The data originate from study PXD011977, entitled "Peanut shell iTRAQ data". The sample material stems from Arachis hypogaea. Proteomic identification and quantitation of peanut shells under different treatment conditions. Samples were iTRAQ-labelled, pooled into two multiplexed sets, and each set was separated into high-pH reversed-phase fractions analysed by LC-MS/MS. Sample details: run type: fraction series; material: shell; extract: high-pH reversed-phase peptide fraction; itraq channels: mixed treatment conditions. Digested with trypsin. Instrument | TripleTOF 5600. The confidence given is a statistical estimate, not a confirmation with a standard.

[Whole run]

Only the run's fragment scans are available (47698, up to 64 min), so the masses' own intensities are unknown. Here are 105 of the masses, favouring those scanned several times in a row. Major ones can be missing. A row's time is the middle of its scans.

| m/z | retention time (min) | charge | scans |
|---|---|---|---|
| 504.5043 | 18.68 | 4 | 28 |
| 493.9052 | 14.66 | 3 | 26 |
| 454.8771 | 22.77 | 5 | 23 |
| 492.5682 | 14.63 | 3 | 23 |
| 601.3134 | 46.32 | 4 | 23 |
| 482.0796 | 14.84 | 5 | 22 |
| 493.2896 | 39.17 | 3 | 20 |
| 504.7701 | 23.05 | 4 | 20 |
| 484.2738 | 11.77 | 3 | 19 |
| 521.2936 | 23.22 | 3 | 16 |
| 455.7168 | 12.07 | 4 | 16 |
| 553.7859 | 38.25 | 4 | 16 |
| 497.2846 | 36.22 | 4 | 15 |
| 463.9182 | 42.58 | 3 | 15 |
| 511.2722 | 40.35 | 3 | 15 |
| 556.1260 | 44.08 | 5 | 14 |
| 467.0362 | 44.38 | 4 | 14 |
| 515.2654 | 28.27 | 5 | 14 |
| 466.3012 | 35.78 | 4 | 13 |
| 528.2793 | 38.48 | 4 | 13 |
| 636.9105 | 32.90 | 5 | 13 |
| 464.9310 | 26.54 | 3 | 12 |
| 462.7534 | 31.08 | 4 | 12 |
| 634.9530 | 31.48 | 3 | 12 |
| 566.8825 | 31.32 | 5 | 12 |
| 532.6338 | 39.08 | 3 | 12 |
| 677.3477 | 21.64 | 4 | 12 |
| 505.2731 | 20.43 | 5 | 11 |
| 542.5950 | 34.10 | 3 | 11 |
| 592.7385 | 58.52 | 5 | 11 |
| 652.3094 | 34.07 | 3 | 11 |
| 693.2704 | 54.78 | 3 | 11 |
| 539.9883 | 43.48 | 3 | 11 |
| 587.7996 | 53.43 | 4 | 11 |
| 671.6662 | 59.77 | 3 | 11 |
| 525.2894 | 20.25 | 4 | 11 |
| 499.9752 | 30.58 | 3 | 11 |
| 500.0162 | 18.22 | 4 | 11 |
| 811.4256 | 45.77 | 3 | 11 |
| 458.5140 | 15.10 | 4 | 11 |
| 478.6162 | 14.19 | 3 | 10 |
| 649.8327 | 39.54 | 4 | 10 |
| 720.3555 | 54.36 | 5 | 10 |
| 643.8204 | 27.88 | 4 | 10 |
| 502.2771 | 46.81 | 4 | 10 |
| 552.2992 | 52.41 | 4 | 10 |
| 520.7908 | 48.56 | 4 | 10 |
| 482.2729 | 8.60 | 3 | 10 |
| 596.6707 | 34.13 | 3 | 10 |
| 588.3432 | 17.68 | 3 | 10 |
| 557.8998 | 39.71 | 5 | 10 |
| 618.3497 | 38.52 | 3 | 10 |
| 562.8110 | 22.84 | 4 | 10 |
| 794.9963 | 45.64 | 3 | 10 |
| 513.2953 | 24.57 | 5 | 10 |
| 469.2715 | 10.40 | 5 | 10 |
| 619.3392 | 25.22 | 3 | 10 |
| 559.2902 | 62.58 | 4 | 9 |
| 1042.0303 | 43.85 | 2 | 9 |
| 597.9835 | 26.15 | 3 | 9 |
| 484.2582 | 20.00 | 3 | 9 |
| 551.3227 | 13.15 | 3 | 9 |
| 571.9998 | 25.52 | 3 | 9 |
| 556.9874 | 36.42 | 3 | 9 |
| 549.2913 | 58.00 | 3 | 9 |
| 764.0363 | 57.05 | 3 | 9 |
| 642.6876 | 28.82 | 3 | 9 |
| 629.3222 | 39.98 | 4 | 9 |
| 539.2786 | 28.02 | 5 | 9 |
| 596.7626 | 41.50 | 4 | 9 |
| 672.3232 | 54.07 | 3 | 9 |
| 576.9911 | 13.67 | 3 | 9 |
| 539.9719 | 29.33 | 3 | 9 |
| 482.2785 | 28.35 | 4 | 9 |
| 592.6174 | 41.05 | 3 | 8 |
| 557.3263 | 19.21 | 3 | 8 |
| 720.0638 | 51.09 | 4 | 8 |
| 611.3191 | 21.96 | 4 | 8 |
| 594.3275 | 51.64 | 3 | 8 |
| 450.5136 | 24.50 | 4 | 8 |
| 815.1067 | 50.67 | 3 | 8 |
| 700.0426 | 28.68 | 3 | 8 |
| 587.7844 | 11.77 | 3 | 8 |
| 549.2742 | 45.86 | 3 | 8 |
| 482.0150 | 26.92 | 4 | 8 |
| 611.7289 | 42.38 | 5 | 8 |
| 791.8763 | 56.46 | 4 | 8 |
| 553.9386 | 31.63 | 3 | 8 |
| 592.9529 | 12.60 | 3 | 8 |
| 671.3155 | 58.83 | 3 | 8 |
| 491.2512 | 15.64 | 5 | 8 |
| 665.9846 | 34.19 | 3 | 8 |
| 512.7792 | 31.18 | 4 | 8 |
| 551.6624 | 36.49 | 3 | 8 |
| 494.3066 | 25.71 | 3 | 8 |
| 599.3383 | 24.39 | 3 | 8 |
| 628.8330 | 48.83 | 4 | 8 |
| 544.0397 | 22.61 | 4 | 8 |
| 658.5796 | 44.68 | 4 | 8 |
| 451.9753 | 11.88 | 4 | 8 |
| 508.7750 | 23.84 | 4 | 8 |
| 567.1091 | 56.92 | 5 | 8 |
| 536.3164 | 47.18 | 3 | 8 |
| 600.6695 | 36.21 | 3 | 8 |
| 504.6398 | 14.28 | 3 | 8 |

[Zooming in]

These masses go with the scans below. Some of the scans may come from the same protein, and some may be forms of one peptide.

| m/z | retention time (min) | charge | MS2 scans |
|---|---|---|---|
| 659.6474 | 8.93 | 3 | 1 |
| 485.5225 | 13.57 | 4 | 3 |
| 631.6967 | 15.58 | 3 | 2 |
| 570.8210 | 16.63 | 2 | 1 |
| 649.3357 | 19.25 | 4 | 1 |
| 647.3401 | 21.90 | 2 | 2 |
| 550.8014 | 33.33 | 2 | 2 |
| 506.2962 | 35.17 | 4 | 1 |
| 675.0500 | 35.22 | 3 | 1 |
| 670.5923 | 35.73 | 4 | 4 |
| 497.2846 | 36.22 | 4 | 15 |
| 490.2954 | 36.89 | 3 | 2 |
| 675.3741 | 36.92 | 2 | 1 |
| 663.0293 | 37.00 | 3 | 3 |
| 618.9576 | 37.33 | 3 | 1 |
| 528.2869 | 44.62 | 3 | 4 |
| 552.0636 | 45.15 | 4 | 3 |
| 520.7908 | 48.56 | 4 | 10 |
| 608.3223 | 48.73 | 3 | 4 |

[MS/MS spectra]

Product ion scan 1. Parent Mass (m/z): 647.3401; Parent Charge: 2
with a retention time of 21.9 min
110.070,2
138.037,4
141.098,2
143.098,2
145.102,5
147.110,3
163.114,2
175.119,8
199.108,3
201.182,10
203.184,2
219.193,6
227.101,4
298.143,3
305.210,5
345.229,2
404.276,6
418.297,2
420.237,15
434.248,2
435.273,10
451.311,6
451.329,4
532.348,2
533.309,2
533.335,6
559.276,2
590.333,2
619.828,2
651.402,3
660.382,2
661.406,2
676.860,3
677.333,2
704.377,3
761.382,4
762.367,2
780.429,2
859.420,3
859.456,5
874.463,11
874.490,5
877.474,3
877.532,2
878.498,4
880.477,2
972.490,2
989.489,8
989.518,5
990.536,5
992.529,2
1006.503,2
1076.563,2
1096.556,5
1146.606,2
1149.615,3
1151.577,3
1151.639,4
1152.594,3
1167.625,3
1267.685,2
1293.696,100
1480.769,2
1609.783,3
Possible peptides:
1) (+304.21)-DIGGPDFLR (secure)
Source protein: Stress-response A/B barrel domain-containing protein (Ahy_A03g017002, A0A445E527)
Peak labels:
* 1293.696 = p
* 420.237 = b1
* 435.273 = y3
* 175.119 = y1
* 533.335 = b2
* 874.490 = y8
* 859.456 = b6
* 305.210 = intact tag
* 761.382 = y7
* 704.377 = y6
* 1006.503 = b7
* 590.333 = b3

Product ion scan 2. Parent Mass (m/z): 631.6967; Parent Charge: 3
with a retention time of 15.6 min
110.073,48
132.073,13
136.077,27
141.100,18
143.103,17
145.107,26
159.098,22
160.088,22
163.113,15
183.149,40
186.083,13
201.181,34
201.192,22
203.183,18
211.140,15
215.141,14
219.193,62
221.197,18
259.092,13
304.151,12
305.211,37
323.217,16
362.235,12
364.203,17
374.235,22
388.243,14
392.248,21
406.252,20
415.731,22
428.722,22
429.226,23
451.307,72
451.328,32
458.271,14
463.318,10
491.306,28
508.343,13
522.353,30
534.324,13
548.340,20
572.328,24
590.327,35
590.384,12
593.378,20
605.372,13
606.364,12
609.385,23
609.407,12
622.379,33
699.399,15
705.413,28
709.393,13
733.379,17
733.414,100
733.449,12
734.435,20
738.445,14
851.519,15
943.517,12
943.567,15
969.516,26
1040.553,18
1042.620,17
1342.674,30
Possible peptides:
1) (+304.21)-SVGGQPIVIESAK(+304.21) (secure)
Source protein: glutamate-1-semialdehyde 2,1-aminomutase (Ahy_A06g026186, A0A445CJQ6)
Peak labels:
* 733.414 = b5
* 305.211 = y3^2
* 451.328 = y1
* 522.353 = y2
* 491.306 = b2
* 572.328 = y8-17^2
* 609.385 = y3
* 392.248 = b1
* 548.340 = b3
* 1042.620 = b8
* 851.519 = y5
* 943.567 = b7
* 738.445 = y4
* 605.372 = b4
* 463.318 = a2

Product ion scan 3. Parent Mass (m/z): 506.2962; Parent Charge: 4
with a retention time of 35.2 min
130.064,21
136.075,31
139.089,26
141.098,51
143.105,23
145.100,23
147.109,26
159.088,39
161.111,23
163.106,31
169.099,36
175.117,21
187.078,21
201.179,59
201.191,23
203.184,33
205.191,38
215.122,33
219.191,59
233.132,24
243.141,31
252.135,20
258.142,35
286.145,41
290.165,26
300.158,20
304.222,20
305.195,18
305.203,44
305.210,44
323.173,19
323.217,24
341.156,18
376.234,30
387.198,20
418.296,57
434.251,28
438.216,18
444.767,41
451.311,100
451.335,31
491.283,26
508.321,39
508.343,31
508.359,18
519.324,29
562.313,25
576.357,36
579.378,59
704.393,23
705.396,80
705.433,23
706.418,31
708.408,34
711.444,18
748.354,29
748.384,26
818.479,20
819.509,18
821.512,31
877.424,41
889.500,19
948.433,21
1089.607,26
Possible peptides:
1) (+304.21)-ITGELVNGILEAGK(+304.21) (secure)
Source protein: glutamate-1-semialdehyde 2,1-aminomutase (Ahy_A06g026186, A0A445CJQ6)
Peak labels:
* 451.311 = y1
* 705.396 = b4
* 579.378 = y3
* 418.296 = b1
* 305.210 = intact tag
* 576.357 = b3
* 708.408 = y4
* 821.512 = y5
* 508.343 = y2
* 519.324 = b2
* 818.479 = b5

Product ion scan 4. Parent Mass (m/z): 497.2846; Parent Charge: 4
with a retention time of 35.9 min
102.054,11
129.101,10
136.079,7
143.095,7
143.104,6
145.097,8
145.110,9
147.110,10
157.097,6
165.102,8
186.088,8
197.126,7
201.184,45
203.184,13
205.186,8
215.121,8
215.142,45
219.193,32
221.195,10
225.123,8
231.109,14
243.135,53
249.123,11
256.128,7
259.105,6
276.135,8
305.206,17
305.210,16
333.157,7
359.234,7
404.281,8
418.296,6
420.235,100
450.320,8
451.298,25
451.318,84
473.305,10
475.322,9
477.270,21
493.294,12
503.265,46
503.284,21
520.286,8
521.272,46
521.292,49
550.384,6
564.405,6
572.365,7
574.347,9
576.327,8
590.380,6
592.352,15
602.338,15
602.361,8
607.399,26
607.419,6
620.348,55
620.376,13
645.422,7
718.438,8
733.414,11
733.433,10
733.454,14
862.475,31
Possible peptides:
1) (+304.21)-DTVLELEFQGVK(+304.21) (secure)
Source protein: V-type proton ATPase catalytic subunit A (Ahy_A04g021649, A0A445DLJ6)
Peak labels:
* 420.235 = b1
* 451.318 = y1
* 620.348 = b3
* 521.292 = b2
* 862.475 = b5
* 607.399 = y3
* 503.284 = b2-18
* 305.210 = intact tag
* 602.338 = b3-18
* 592.352 = a3
* 493.294 = a2
* 102.054 = E immonium
* 733.433 = b4
* 718.438 = y4-17
* 333.157 = internal-FQG
* 550.384 = y2
* 590.380 = y3-17

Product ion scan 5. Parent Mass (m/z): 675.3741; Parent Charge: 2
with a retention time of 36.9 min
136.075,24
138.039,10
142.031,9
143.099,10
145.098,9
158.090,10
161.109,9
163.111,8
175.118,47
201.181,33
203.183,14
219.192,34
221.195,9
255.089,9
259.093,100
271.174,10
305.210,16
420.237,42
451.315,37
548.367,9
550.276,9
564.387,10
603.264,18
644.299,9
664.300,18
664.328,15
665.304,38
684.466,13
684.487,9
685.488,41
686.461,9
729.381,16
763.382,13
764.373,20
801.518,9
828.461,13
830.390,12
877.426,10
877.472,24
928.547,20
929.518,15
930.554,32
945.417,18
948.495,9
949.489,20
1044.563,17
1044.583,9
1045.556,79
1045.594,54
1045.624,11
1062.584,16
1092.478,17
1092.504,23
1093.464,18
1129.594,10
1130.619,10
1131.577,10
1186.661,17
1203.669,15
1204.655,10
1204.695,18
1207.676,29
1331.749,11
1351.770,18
Possible peptides: unassigned

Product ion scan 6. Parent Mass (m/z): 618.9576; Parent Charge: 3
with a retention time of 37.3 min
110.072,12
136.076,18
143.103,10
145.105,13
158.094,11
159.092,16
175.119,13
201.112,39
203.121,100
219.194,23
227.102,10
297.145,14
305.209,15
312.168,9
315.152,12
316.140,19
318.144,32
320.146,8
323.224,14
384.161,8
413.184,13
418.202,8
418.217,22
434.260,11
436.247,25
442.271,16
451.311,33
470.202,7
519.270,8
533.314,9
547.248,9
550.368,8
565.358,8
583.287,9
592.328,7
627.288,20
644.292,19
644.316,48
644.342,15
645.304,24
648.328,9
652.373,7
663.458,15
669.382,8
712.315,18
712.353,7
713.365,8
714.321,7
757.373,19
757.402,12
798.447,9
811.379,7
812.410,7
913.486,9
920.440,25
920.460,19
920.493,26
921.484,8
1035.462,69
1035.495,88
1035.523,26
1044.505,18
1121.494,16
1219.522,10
Possible peptides:
1) (+304.21)-MM(+15.99)EVMDENLGLPR (probable)
Source protein: aminocyclopropanecarboxylate oxidase (Ahy_A07g033775, A0A445CAG0)
Peak labels:
* 436.247 = b1
* 712.315 = b3
* 1044.505 = y9
* 442.271 = y4
* 305.209 = intact tag
* 175.119 = y1
* 158.094 = y1-17
* 913.486 = y8
* 798.447 = y7
* 648.328 = b3-64
* 583.287 = b2
* 669.382 = y6
* 652.373 = y6-17
* 811.379 = b4

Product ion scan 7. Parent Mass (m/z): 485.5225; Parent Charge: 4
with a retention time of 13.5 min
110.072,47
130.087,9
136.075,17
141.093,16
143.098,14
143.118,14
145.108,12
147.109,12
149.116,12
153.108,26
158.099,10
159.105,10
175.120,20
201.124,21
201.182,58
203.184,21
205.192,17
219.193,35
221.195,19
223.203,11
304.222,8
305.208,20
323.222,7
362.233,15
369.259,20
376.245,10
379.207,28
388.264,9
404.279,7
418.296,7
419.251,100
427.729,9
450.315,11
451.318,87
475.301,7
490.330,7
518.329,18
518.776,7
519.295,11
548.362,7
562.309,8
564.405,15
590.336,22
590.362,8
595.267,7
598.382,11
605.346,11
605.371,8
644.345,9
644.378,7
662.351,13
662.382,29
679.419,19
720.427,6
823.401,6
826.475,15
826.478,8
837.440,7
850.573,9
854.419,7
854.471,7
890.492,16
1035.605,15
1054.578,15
Possible peptides:
1) (+304.21)-NVYK(+304.21)M(+15.99)MPK(+304.21) (probable)
Peak labels:
* 419.251 = b1
* 451.318 = y1
* 662.382 = y3-17
* 679.419 = y3
* 518.329 = b2
* 136.075 = Y immonium
* 826.475 = y4
* 490.330 = a2
* 548.362 = y2

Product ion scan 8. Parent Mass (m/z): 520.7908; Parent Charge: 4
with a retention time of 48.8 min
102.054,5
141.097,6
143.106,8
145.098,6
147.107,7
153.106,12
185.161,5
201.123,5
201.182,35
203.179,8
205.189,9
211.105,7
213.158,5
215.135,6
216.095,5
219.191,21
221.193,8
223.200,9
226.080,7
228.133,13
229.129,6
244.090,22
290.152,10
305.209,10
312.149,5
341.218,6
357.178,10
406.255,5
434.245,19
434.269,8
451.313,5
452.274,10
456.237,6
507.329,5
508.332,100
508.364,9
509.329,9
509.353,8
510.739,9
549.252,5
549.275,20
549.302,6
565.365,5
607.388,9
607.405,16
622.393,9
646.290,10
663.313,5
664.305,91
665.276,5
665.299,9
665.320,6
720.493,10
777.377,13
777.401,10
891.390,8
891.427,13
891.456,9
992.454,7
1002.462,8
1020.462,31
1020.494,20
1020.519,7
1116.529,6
Possible peptides:
1) (+304.21)-EDDLNEIVQLVGK(+304.21) (secure)
Source protein: V-type proton ATPase catalytic subunit A (Ahy_A04g021649, A0A445DLJ6)
Peak labels:
* 508.332 = y2
* 664.305 = b3
* 244.090 = internal-NE
* 549.275 = b2
* 1020.494 = b6
* 434.245 = b1
* 607.405 = y3
* 891.427 = b5
* 228.133 = internal-LN
* 305.209 = intact tag
* 777.401 = b4
* 646.290 = b3-18
* 357.178 = internal-LNE
* 720.493 = y4
* 509.329 = y2 iso1
* 665.299 = b3 iso1
* 1002.462 = b6-18
* 226.080 = internal-NE-18
* 665.320 = b3 iso1
* 1116.529 = b7-17
* 456.237 = internal-NEIV
* 341.218 = internal-IVQ
* 406.255 = a1
* 451.313 = y1
* 213.158 = internal-IV
* 216.095 = internal-NE-28
* 185.161 = internal-IV-28
* 102.054 = E immonium

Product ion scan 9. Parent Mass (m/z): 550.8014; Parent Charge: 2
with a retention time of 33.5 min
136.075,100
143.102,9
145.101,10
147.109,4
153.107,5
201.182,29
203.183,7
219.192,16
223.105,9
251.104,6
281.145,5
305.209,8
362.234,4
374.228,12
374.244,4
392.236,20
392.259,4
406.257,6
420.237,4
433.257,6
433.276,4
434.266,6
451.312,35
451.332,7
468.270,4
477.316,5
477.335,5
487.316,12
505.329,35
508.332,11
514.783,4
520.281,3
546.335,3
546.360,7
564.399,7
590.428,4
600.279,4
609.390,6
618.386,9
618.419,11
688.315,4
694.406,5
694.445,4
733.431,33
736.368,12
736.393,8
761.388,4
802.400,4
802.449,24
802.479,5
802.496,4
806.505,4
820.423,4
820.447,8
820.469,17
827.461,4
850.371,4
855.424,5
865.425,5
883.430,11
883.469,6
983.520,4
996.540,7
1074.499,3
Possible peptides:
1) (+304.21)-SLIDSYV (secure)
Source protein: Ribosomal RNA-processing protein 7 C-terminal domain-containing protein (Ahy_B09g094801, A0A444XC82)
Peak labels:
* 136.075 = Y immonium
* 505.329 = b2
* 733.431 = b4
* 802.449 = b5-18
* 392.236 = b1
* 820.469 = b5
* 487.316 = b2-18
* 618.419 = b3
* 223.105 = internal-SY-28
* 305.209 = intact tag
* 251.104 = internal-SY
* 477.335 = a2
* 281.145 = y2
* 590.428 = a3
* 983.520 = b6

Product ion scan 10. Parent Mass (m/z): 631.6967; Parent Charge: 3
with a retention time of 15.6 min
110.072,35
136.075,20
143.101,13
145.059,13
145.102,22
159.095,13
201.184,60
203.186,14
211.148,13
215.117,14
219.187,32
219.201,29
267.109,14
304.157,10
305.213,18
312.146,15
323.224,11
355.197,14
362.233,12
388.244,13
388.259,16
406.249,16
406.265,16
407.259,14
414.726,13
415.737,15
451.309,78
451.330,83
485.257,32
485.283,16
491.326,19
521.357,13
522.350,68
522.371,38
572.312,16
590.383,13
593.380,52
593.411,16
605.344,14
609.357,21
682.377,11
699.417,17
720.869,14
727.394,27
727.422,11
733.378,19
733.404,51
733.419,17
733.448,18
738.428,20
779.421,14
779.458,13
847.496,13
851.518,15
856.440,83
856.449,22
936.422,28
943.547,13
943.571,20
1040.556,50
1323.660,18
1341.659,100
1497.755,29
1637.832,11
Same precursor as scan 2 and at about the same time. The peaks in common include scan 2's b5, b7, y2, y4 and y5.
Possible peptides:
1) (+304.21)-SVGGQPIVIESAK(+304.21) (secure)
Source protein: glutamate-1-semialdehyde 2,1-aminomutase (Ahy_A06g026186, A0A445CJQ6)
Peak labels:
* 451.309 = y1
* 522.350 = y2
* 738.428 = y4
* 491.326 = b2
* 305.213 = intact tag
* 733.419 = b5
* 851.518 = y5
* 605.344 = b4
* 943.547 = b7
Further peaks fit a co-eluting peptide: (+304.21)-TPSHELAWDVGTGSGQAAK(+304.21)/4 at m/z 630.82, with b4 727.394, b5 856.440, b7 1040.556, b9 1341.659, b11 1497.755

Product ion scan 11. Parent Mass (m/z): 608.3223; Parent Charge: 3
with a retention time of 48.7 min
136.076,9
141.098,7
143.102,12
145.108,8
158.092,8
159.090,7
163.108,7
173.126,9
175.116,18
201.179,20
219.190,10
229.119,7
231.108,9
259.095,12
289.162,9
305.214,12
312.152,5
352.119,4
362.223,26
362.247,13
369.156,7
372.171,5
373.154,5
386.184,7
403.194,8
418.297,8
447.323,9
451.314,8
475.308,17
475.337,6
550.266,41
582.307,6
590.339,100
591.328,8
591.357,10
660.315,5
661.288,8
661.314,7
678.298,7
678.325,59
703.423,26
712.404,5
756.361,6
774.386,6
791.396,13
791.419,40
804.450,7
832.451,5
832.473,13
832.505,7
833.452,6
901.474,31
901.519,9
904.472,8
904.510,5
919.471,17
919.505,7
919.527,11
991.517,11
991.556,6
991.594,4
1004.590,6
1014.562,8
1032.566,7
Possible peptides:
1) (+304.21)-GLDLESLIQFNNR (secure)
Source protein: Nucleoporin autopeptidase (Ahy_B05g075683, A0A444Z1T3)
Peak labels:
* 590.339 = b3
* 678.325 = y5
* 550.266 = y4
* 791.419 = y6
* 901.474 = b6-18
* 362.223 = b1
* 703.423 = b4
* 175.116 = y1
* 475.308 = b2
* 832.473 = b5
* 305.214 = intact tag
* 991.517 = y8
* 289.162 = y2
* 447.323 = a2
* 1014.562 = b7-18
* 403.194 = y3
* 158.092 = y1-17
* 661.314 = y5-17
* 229.119 = internal-LD
* 1032.566 = b7
* 386.184 = y3-17
* 919.505 = b6
* 774.386 = y6-17
* 1004.590 = a7
* 904.510 = y7

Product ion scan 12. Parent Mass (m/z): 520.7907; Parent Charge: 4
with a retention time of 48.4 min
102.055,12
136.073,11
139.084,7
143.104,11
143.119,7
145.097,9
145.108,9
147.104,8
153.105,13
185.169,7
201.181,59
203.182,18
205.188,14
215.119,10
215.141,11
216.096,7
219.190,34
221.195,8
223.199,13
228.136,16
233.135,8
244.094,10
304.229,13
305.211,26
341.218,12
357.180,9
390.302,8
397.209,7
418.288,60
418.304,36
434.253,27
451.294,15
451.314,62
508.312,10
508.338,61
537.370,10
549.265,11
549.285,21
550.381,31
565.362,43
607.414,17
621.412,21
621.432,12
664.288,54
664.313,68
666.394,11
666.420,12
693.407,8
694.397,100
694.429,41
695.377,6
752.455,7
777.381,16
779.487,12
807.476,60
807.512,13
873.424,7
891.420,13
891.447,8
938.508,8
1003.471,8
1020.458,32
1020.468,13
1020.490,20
The same precursor as scan 8 and at about the same time. The peaks in common include scan 8's b1, b2, b3, b5, y1, y2 and y3.
Possible peptides:
1) (+304.21)-EDDLNEIVQLVGK(+304.21) (secure)
Source protein: V-type proton ATPase catalytic subunit A (Ahy_A04g021649, A0A445DLJ6)
Peak labels:
* 664.313 = b3
* 451.314 = y1
* 508.338 = y2
* 434.253 = b1
* 305.211 = intact tag
* 549.285 = b2
* 607.414 = y3
* 777.381 = b4
* 1020.468 = b6
* 102.055 = E immonium
* 341.218 = internal-IVQ
* 357.180 = internal-LNE
* 891.447 = b5
* 1003.471 = b6-17
* 873.424 = b5-18

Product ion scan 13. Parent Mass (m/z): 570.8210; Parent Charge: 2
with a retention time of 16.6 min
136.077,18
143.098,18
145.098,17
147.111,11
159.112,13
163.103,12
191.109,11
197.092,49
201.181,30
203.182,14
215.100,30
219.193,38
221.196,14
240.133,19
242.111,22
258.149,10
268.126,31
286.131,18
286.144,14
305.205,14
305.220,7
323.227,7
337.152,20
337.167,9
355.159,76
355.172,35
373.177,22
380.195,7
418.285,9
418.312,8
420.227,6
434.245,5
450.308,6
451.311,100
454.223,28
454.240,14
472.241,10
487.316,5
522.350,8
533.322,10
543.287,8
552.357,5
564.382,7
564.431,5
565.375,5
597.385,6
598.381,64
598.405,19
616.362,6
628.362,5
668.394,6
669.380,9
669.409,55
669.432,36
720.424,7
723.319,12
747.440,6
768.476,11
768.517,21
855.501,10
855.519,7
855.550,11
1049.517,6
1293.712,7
Possible peptides:
1) (+42.01)-ATASVAFK(+304.21) (secure)
Source protein: Pre-mRNA-splicing factor SLU7 (Ahy_B05g074356, A0A444YYN1)
Peak labels:
* 451.311 = y1
* 355.159 = b4-18
* 598.381 = y2
* 197.092 = b2-18
* 669.432 = y3
* 268.126 = b3-18
* 215.100 = b2
* 454.223 = b5-18
* 373.177 = b4
* 286.144 = b3
* 768.476 = y4
* 258.149 = a3
* 472.241 = b5
* 543.287 = b6
* 855.519 = y5

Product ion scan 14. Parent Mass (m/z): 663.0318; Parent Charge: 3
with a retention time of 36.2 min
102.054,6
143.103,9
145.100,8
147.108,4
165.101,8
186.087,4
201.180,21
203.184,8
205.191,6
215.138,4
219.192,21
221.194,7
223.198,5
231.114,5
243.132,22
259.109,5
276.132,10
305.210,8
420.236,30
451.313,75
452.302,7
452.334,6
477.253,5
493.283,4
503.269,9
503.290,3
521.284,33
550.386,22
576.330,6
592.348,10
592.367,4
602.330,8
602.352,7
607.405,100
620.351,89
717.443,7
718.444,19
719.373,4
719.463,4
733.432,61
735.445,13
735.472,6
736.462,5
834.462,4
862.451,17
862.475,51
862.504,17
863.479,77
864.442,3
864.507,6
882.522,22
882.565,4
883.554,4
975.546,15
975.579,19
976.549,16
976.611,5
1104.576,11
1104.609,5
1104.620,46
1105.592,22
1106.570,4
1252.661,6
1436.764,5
Possible peptides:
1) (+304.21)-DTVLELEFQGVK(+304.21) via the M+1 peak (favoured)
Source protein: V-type proton ATPase catalytic subunit A (Ahy_A04g021649, A0A445DLJ6), if the peptide is right
Peak labels:
* 607.405 = y3
* 620.351 = b3
* 863.479 = b5 iso1
* 451.313 = y1
* 733.432 = b4
* 862.475 = b5
* 521.284 = b2
* 420.236 = b1
* 882.522 = y5
* 550.386 = y2
* 243.132 = internal-LE
* 718.444 = y4-17
* 975.579 = b6
* 276.132 = internal-FQ
* 503.269 = b2-18
* 305.210 = intact tag
* 602.352 = b3-18
* 717.443 = y4-18
* 102.054 = E immonium
* 735.472 = y4
* 1436.764 = b10
* 1104.609 = b7
* 215.138 = internal-LE-28
* 186.087 = internal-QG
* 592.367 = a3
* 493.283 = a2

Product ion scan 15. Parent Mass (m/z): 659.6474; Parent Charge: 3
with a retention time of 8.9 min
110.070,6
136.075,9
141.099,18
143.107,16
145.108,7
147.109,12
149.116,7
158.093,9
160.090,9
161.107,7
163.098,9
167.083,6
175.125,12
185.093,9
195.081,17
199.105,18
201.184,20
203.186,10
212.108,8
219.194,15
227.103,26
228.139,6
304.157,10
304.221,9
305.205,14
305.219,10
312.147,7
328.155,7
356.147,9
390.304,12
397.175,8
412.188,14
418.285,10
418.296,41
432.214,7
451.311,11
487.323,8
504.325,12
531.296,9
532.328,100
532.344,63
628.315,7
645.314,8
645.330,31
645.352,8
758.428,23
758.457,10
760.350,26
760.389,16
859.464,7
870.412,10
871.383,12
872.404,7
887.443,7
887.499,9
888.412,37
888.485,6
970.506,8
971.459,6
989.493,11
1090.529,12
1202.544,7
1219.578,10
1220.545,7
Possible peptides:
1) (+304.21)-INPEETTQDNVQER (secure)
Source protein: Alpha-mannosidase (Ahy_A10g047800, A0A445B3J8)
Peak labels:
* 532.344 = b2
* 418.296 = b1
* 888.412 = y7
* 645.330 = y5
* 227.103 = internal-PE
* 760.350 = y6
* 758.428 = b4
* 199.105 = internal-PE-28
* 504.325 = a2
* 390.304 = a1
* 175.125 = y1
* 1090.529 = y9
* 871.383 = y7-17
* 989.493 = y8
* 304.157 = y2
* 870.412 = y7-18
* 1219.578 = y10
* 531.296 = y4
* 887.499 = b5
* 356.147 = internal-PEE
* 158.093 = y1-17
* 212.108 = internal-NP
* 970.506 = b6-18
* 432.214 = y3
* 628.315 = y5-17
* 1202.544 = y10-17
* 971.459 = y8-18
* 228.139 = internal-VQ

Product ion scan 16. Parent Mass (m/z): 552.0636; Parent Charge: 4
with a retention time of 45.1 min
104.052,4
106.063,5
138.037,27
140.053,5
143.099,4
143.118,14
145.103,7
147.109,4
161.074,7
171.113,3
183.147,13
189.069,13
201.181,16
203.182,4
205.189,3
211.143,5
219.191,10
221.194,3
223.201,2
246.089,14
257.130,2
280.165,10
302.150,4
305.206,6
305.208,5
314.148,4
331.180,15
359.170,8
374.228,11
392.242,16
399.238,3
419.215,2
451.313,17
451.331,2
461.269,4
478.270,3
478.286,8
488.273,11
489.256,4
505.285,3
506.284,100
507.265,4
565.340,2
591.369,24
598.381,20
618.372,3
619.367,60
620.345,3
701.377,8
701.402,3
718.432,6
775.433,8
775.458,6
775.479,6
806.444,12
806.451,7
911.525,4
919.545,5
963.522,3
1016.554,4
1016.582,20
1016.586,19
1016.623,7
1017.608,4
Possible peptides: no reliable match

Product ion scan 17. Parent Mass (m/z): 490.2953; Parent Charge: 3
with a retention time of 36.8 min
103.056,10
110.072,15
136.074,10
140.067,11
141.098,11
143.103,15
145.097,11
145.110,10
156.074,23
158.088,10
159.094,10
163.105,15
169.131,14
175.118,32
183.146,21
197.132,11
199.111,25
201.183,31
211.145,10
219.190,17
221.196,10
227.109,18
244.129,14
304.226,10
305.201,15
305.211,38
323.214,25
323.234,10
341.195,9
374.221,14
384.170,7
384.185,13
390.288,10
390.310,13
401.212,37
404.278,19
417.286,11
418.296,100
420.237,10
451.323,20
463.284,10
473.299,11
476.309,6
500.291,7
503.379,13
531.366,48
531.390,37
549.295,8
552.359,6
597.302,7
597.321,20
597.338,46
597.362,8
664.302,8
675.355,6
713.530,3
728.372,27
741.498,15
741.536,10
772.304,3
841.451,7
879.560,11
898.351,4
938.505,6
Possible peptides:
1) (+304.21)-IIPLMPVPER (secure)
Source protein: ATP-dependent Clp protease proteolytic subunit (Ahy_Scaffold1g107334, A0A444WVF1)
Peak labels:
* 418.296 = b1
* 597.338 = y5
* 305.211 = intact tag
* 401.212 = y3
* 531.390 = b2
* 175.118 = y1
* 728.372 = y6
* 390.310 = a1
* 384.185 = y3-17
* 503.379 = a2
* 741.536 = b4
* 158.088 = y1-17
* 500.291 = y4
* 841.451 = y7
* 938.505 = y8
* 713.530 = a4

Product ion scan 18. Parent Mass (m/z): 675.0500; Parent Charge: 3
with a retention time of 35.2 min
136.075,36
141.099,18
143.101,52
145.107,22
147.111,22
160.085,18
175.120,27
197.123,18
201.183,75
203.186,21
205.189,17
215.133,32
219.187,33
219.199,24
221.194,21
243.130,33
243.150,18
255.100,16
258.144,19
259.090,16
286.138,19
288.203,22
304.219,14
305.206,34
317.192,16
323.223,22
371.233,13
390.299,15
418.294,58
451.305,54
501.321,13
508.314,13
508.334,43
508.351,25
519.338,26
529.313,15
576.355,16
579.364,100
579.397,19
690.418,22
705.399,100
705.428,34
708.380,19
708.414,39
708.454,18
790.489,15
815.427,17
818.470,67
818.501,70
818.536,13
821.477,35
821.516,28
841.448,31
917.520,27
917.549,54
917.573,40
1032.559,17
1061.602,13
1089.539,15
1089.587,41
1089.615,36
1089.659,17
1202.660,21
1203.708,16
Against scan 3, the neutral mass is about 0.97 Da heavier. Shared peaks include scan 3's b1, b3, b4, y1, y2, y3, y4 and y5.
Possible peptides:
1) (+304.21)-ITGELVN(+0.98)GILEAGK(+304.21) (secure)
Source protein: glutamate-1-semialdehyde 2,1-aminomutase (Ahy_A06g026186, A0A445CJQ6)
Peak labels:
* 579.364 = y3
* 705.399 = b4
* 818.501 = b5
* 418.294 = b1
* 451.305 = y1
* 917.549 = b6
* 508.334 = y2
* 708.414 = y4
* 1089.615 = b8
* 305.206 = intact tag
* 821.516 = y5
* 519.338 = b2
* 690.418 = y4-18
* 1202.660 = b9
* 286.138 = internal-N(+0.98)GI
* 1032.559 = b7
* 576.355 = b3
* 390.299 = a1
* 790.489 = a5
* 501.321 = b2-18
* 1061.602 = a8

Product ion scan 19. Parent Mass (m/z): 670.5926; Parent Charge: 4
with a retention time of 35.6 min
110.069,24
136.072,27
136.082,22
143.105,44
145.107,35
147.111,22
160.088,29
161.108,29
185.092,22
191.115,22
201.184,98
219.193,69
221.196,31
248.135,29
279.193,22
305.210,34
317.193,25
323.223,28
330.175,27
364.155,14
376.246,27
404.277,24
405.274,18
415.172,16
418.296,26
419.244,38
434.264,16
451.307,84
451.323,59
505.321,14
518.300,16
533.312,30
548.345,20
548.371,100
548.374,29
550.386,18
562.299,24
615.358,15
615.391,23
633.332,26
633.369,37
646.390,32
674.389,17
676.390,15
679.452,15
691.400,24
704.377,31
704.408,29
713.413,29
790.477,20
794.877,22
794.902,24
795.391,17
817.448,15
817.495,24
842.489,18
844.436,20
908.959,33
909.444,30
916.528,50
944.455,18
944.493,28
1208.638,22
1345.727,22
Possible peptides:
1) (+304.21)-AGEAAIVYEHGADVEALMPK(+304.21) (secure)
Source protein: Nucleoporin autopeptidase (Ahy_B05g075683, A0A444Z1T3)
Peak labels:
* 548.371 = y2
* 451.323 = y1
* 916.528 = b7
* 633.369 = b4
* 305.210 = intact tag
* 908.959 = b15^2
* 704.377 = b5
* 376.246 = b1
* 110.069 = H immonium
* 817.495 = b6
* 794.902 = b13^2
* 562.299 = b3
* 1208.638 = b9
* 1345.727 = b10
* 844.436 = b14^2
* 405.274 = a2
* 944.455 = b16^2
* 795.391 = b13^2 iso1
* 676.390 = a5
* 615.358 = b4-18

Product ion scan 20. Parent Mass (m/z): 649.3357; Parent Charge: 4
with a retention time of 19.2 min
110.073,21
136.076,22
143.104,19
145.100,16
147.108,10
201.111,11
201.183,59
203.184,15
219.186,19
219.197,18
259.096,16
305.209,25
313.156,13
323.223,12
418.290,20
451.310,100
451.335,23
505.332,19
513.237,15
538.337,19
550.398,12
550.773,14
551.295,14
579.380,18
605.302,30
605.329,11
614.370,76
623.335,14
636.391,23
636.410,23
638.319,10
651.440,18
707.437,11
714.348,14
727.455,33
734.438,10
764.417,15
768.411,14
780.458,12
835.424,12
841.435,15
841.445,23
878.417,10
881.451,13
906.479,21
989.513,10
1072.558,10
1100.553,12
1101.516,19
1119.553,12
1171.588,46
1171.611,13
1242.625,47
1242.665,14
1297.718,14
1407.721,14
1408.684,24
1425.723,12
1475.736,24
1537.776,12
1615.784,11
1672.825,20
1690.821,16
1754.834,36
Possible peptides:
1) (+304.21)-GQDVHMQAAPSQAELLYK(+304.21) (secure)
Source protein: Pre-mRNA-splicing factor SLU7 (Ahy_B05g074356, A0A444YYN1)
Peak labels:
* 451.310 = y1
* 614.370 = y2
* 1242.625 = b9
* 1171.588 = b8
* 1754.834 = b14
* 727.455 = y3
* 305.209 = intact tag
* 1408.684 = b11-18
* 841.445 = b5
* 136.076 = Y immonium
* 110.073 = H immonium
* 513.237 = internal-PSQAE
* 550.773 = b7^2
* 1537.776 = b12-17
* 1100.553 = b7
* 605.329 = b3
* 1072.558 = b17^2

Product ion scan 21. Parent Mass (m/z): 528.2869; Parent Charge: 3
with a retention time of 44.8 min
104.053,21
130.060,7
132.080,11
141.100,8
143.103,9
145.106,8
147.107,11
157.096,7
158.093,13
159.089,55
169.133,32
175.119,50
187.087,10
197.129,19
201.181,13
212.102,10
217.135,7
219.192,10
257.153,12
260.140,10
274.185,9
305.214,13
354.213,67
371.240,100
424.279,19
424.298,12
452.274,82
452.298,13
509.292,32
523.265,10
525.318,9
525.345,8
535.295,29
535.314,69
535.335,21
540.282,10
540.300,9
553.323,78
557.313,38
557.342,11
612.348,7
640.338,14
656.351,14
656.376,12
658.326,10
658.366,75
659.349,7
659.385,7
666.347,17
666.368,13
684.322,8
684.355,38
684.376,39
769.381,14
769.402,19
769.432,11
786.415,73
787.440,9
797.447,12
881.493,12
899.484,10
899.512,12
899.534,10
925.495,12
Possible peptides:
1) (+304.21)-FTMLQTWPVR (secure)
Source protein: V-type proton ATPase catalytic subunit A (Ahy_A04g021649, A0A445DLJ6)
Peak labels:
* 371.240 = y3
* 452.274 = b1
* 553.323 = b2
* 658.366 = y5
* 786.415 = y6
* 535.314 = b2-18
* 354.213 = y3-17
* 159.089 = W immonium
* 175.119 = y1
* 684.376 = b3
* 557.313 = y4
* 169.133 = internal-PV-28
* 104.053 = M immonium
* 424.279 = a1
* 197.129 = internal-PV
* 769.402 = y6-17
* 640.338 = y5-18
* 305.214 = intact tag
* 666.368 = b3-18
* 158.093 = y1-17
* 656.376 = a3
* 925.495 = b5
* 797.447 = b4
* 899.512 = y7
* 257.153 = y2-17
* 881.493 = y7-18
* 540.300 = y4-17
* 274.185 = y2
* 525.345 = a2

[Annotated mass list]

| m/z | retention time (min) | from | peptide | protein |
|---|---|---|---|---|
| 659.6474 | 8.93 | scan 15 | (+304.21)-INPEETTQDNVQER | Alpha-mannosidase (A0A445B3J8) |
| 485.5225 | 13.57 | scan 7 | (+304.21)-NVYK(+304.21)M(+15.99)MPK(+304.21) | - |
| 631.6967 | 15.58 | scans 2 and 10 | (+304.21)-SVGGQPIVIESAK(+304.21) | glutamate-1-semialdehyde 2,1-aminomutase (A0A445CJQ6) |
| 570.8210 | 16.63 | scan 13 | (+42.01)-ATASVAFK(+304.21) | Pre-mRNA-splicing factor SLU7 (A0A444YYN1) |
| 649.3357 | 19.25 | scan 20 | (+304.21)-GQDVHMQAAPSQAELLYK(+304.21) | Pre-mRNA-splicing factor SLU7 (A0A444YYN1) |
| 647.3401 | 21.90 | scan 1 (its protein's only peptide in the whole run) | (+304.21)-DIGGPDFLR | Stress-response A/B barrel domain-containing protein (A0A445E527) (rests on one peptide) |
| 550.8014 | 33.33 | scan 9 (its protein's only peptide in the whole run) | (+304.21)-SLIDSYV | Ribosomal RNA-processing protein 7 C-terminal domain-containing protein (A0A444XC82) (rests on one peptide) |
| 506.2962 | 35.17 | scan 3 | (+304.21)-ITGELVNGILEAGK(+304.21) | glutamate-1-semialdehyde 2,1-aminomutase (A0A445CJQ6) |
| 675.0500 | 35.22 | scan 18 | (+304.21)-ITGELVN(+0.98)GILEAGK(+304.21) | glutamate-1-semialdehyde 2,1-aminomutase (A0A445CJQ6) |
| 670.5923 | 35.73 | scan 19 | (+304.21)-AGEAAIVYEHGADVEALMPK(+304.21) | Nucleoporin autopeptidase (A0A444Z1T3) |
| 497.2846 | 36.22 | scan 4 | (+304.21)-DTVLELEFQGVK(+304.21) | V-type proton ATPase catalytic subunit A (A0A445DLJ6) |
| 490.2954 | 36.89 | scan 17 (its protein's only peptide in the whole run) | (+304.21)-IIPLMPVPER | ATP-dependent Clp protease proteolytic subunit (A0A444WVF1) (rests on one peptide) |
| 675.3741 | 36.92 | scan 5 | no label | - |
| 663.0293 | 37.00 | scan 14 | (+304.21)-DTVLELEFQGVK(+304.21) via the M+1 peak (uncertain) | V-type proton ATPase catalytic subunit A (A0A445DLJ6), if the peptide is right |
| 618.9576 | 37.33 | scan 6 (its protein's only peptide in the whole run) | (+304.21)-MM(+15.99)EVMDENLGLPR | aminocyclopropanecarboxylate oxidase (A0A445CAG0) (rests on one peptide) |
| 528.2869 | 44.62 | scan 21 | (+304.21)-FTMLQTWPVR | V-type proton ATPase catalytic subunit A (A0A445DLJ6) |
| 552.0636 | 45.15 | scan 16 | no label | - |
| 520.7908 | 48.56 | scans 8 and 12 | (+304.21)-EDDLNEIVQLVGK(+304.21) | V-type proton ATPase catalytic subunit A (A0A445DLJ6) |
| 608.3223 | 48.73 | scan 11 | (+304.21)-GLDLESLIQFNNR | Nucleoporin autopeptidase (A0A444Z1T3) |

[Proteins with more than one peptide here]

- Scans 2, 3, 10 and 18: 2 peptides of glutamate-1-semialdehyde 2,1-aminomutase (Ahy_A06g026186, A0A445CJQ6). These scans cover residues 77-89 and 376-389 of its 474 residues.
- Scans 4, 8, 12 and 21: 3 peptides of V-type proton ATPase catalytic subunit A (Ahy_A04g021649, A0A445DLJ6). These scans cover residues 275-286, 289-298 and 573-585 of its 707 residues. Scan 14 may belong here too.
- Scans 11 and 19: 2 peptides of Nucleoporin autopeptidase (Ahy_B05g075683, A0A444Z1T3). These scans cover residues 977-996 and 1048-1060 of its 1156 residues.
- Scans 13 and 20: 2 peptides of Pre-mRNA-splicing factor SLU7 (Ahy_B05g074356, A0A444YYN1). These scans cover residues 2-9 and 308-325 of its 535 residues.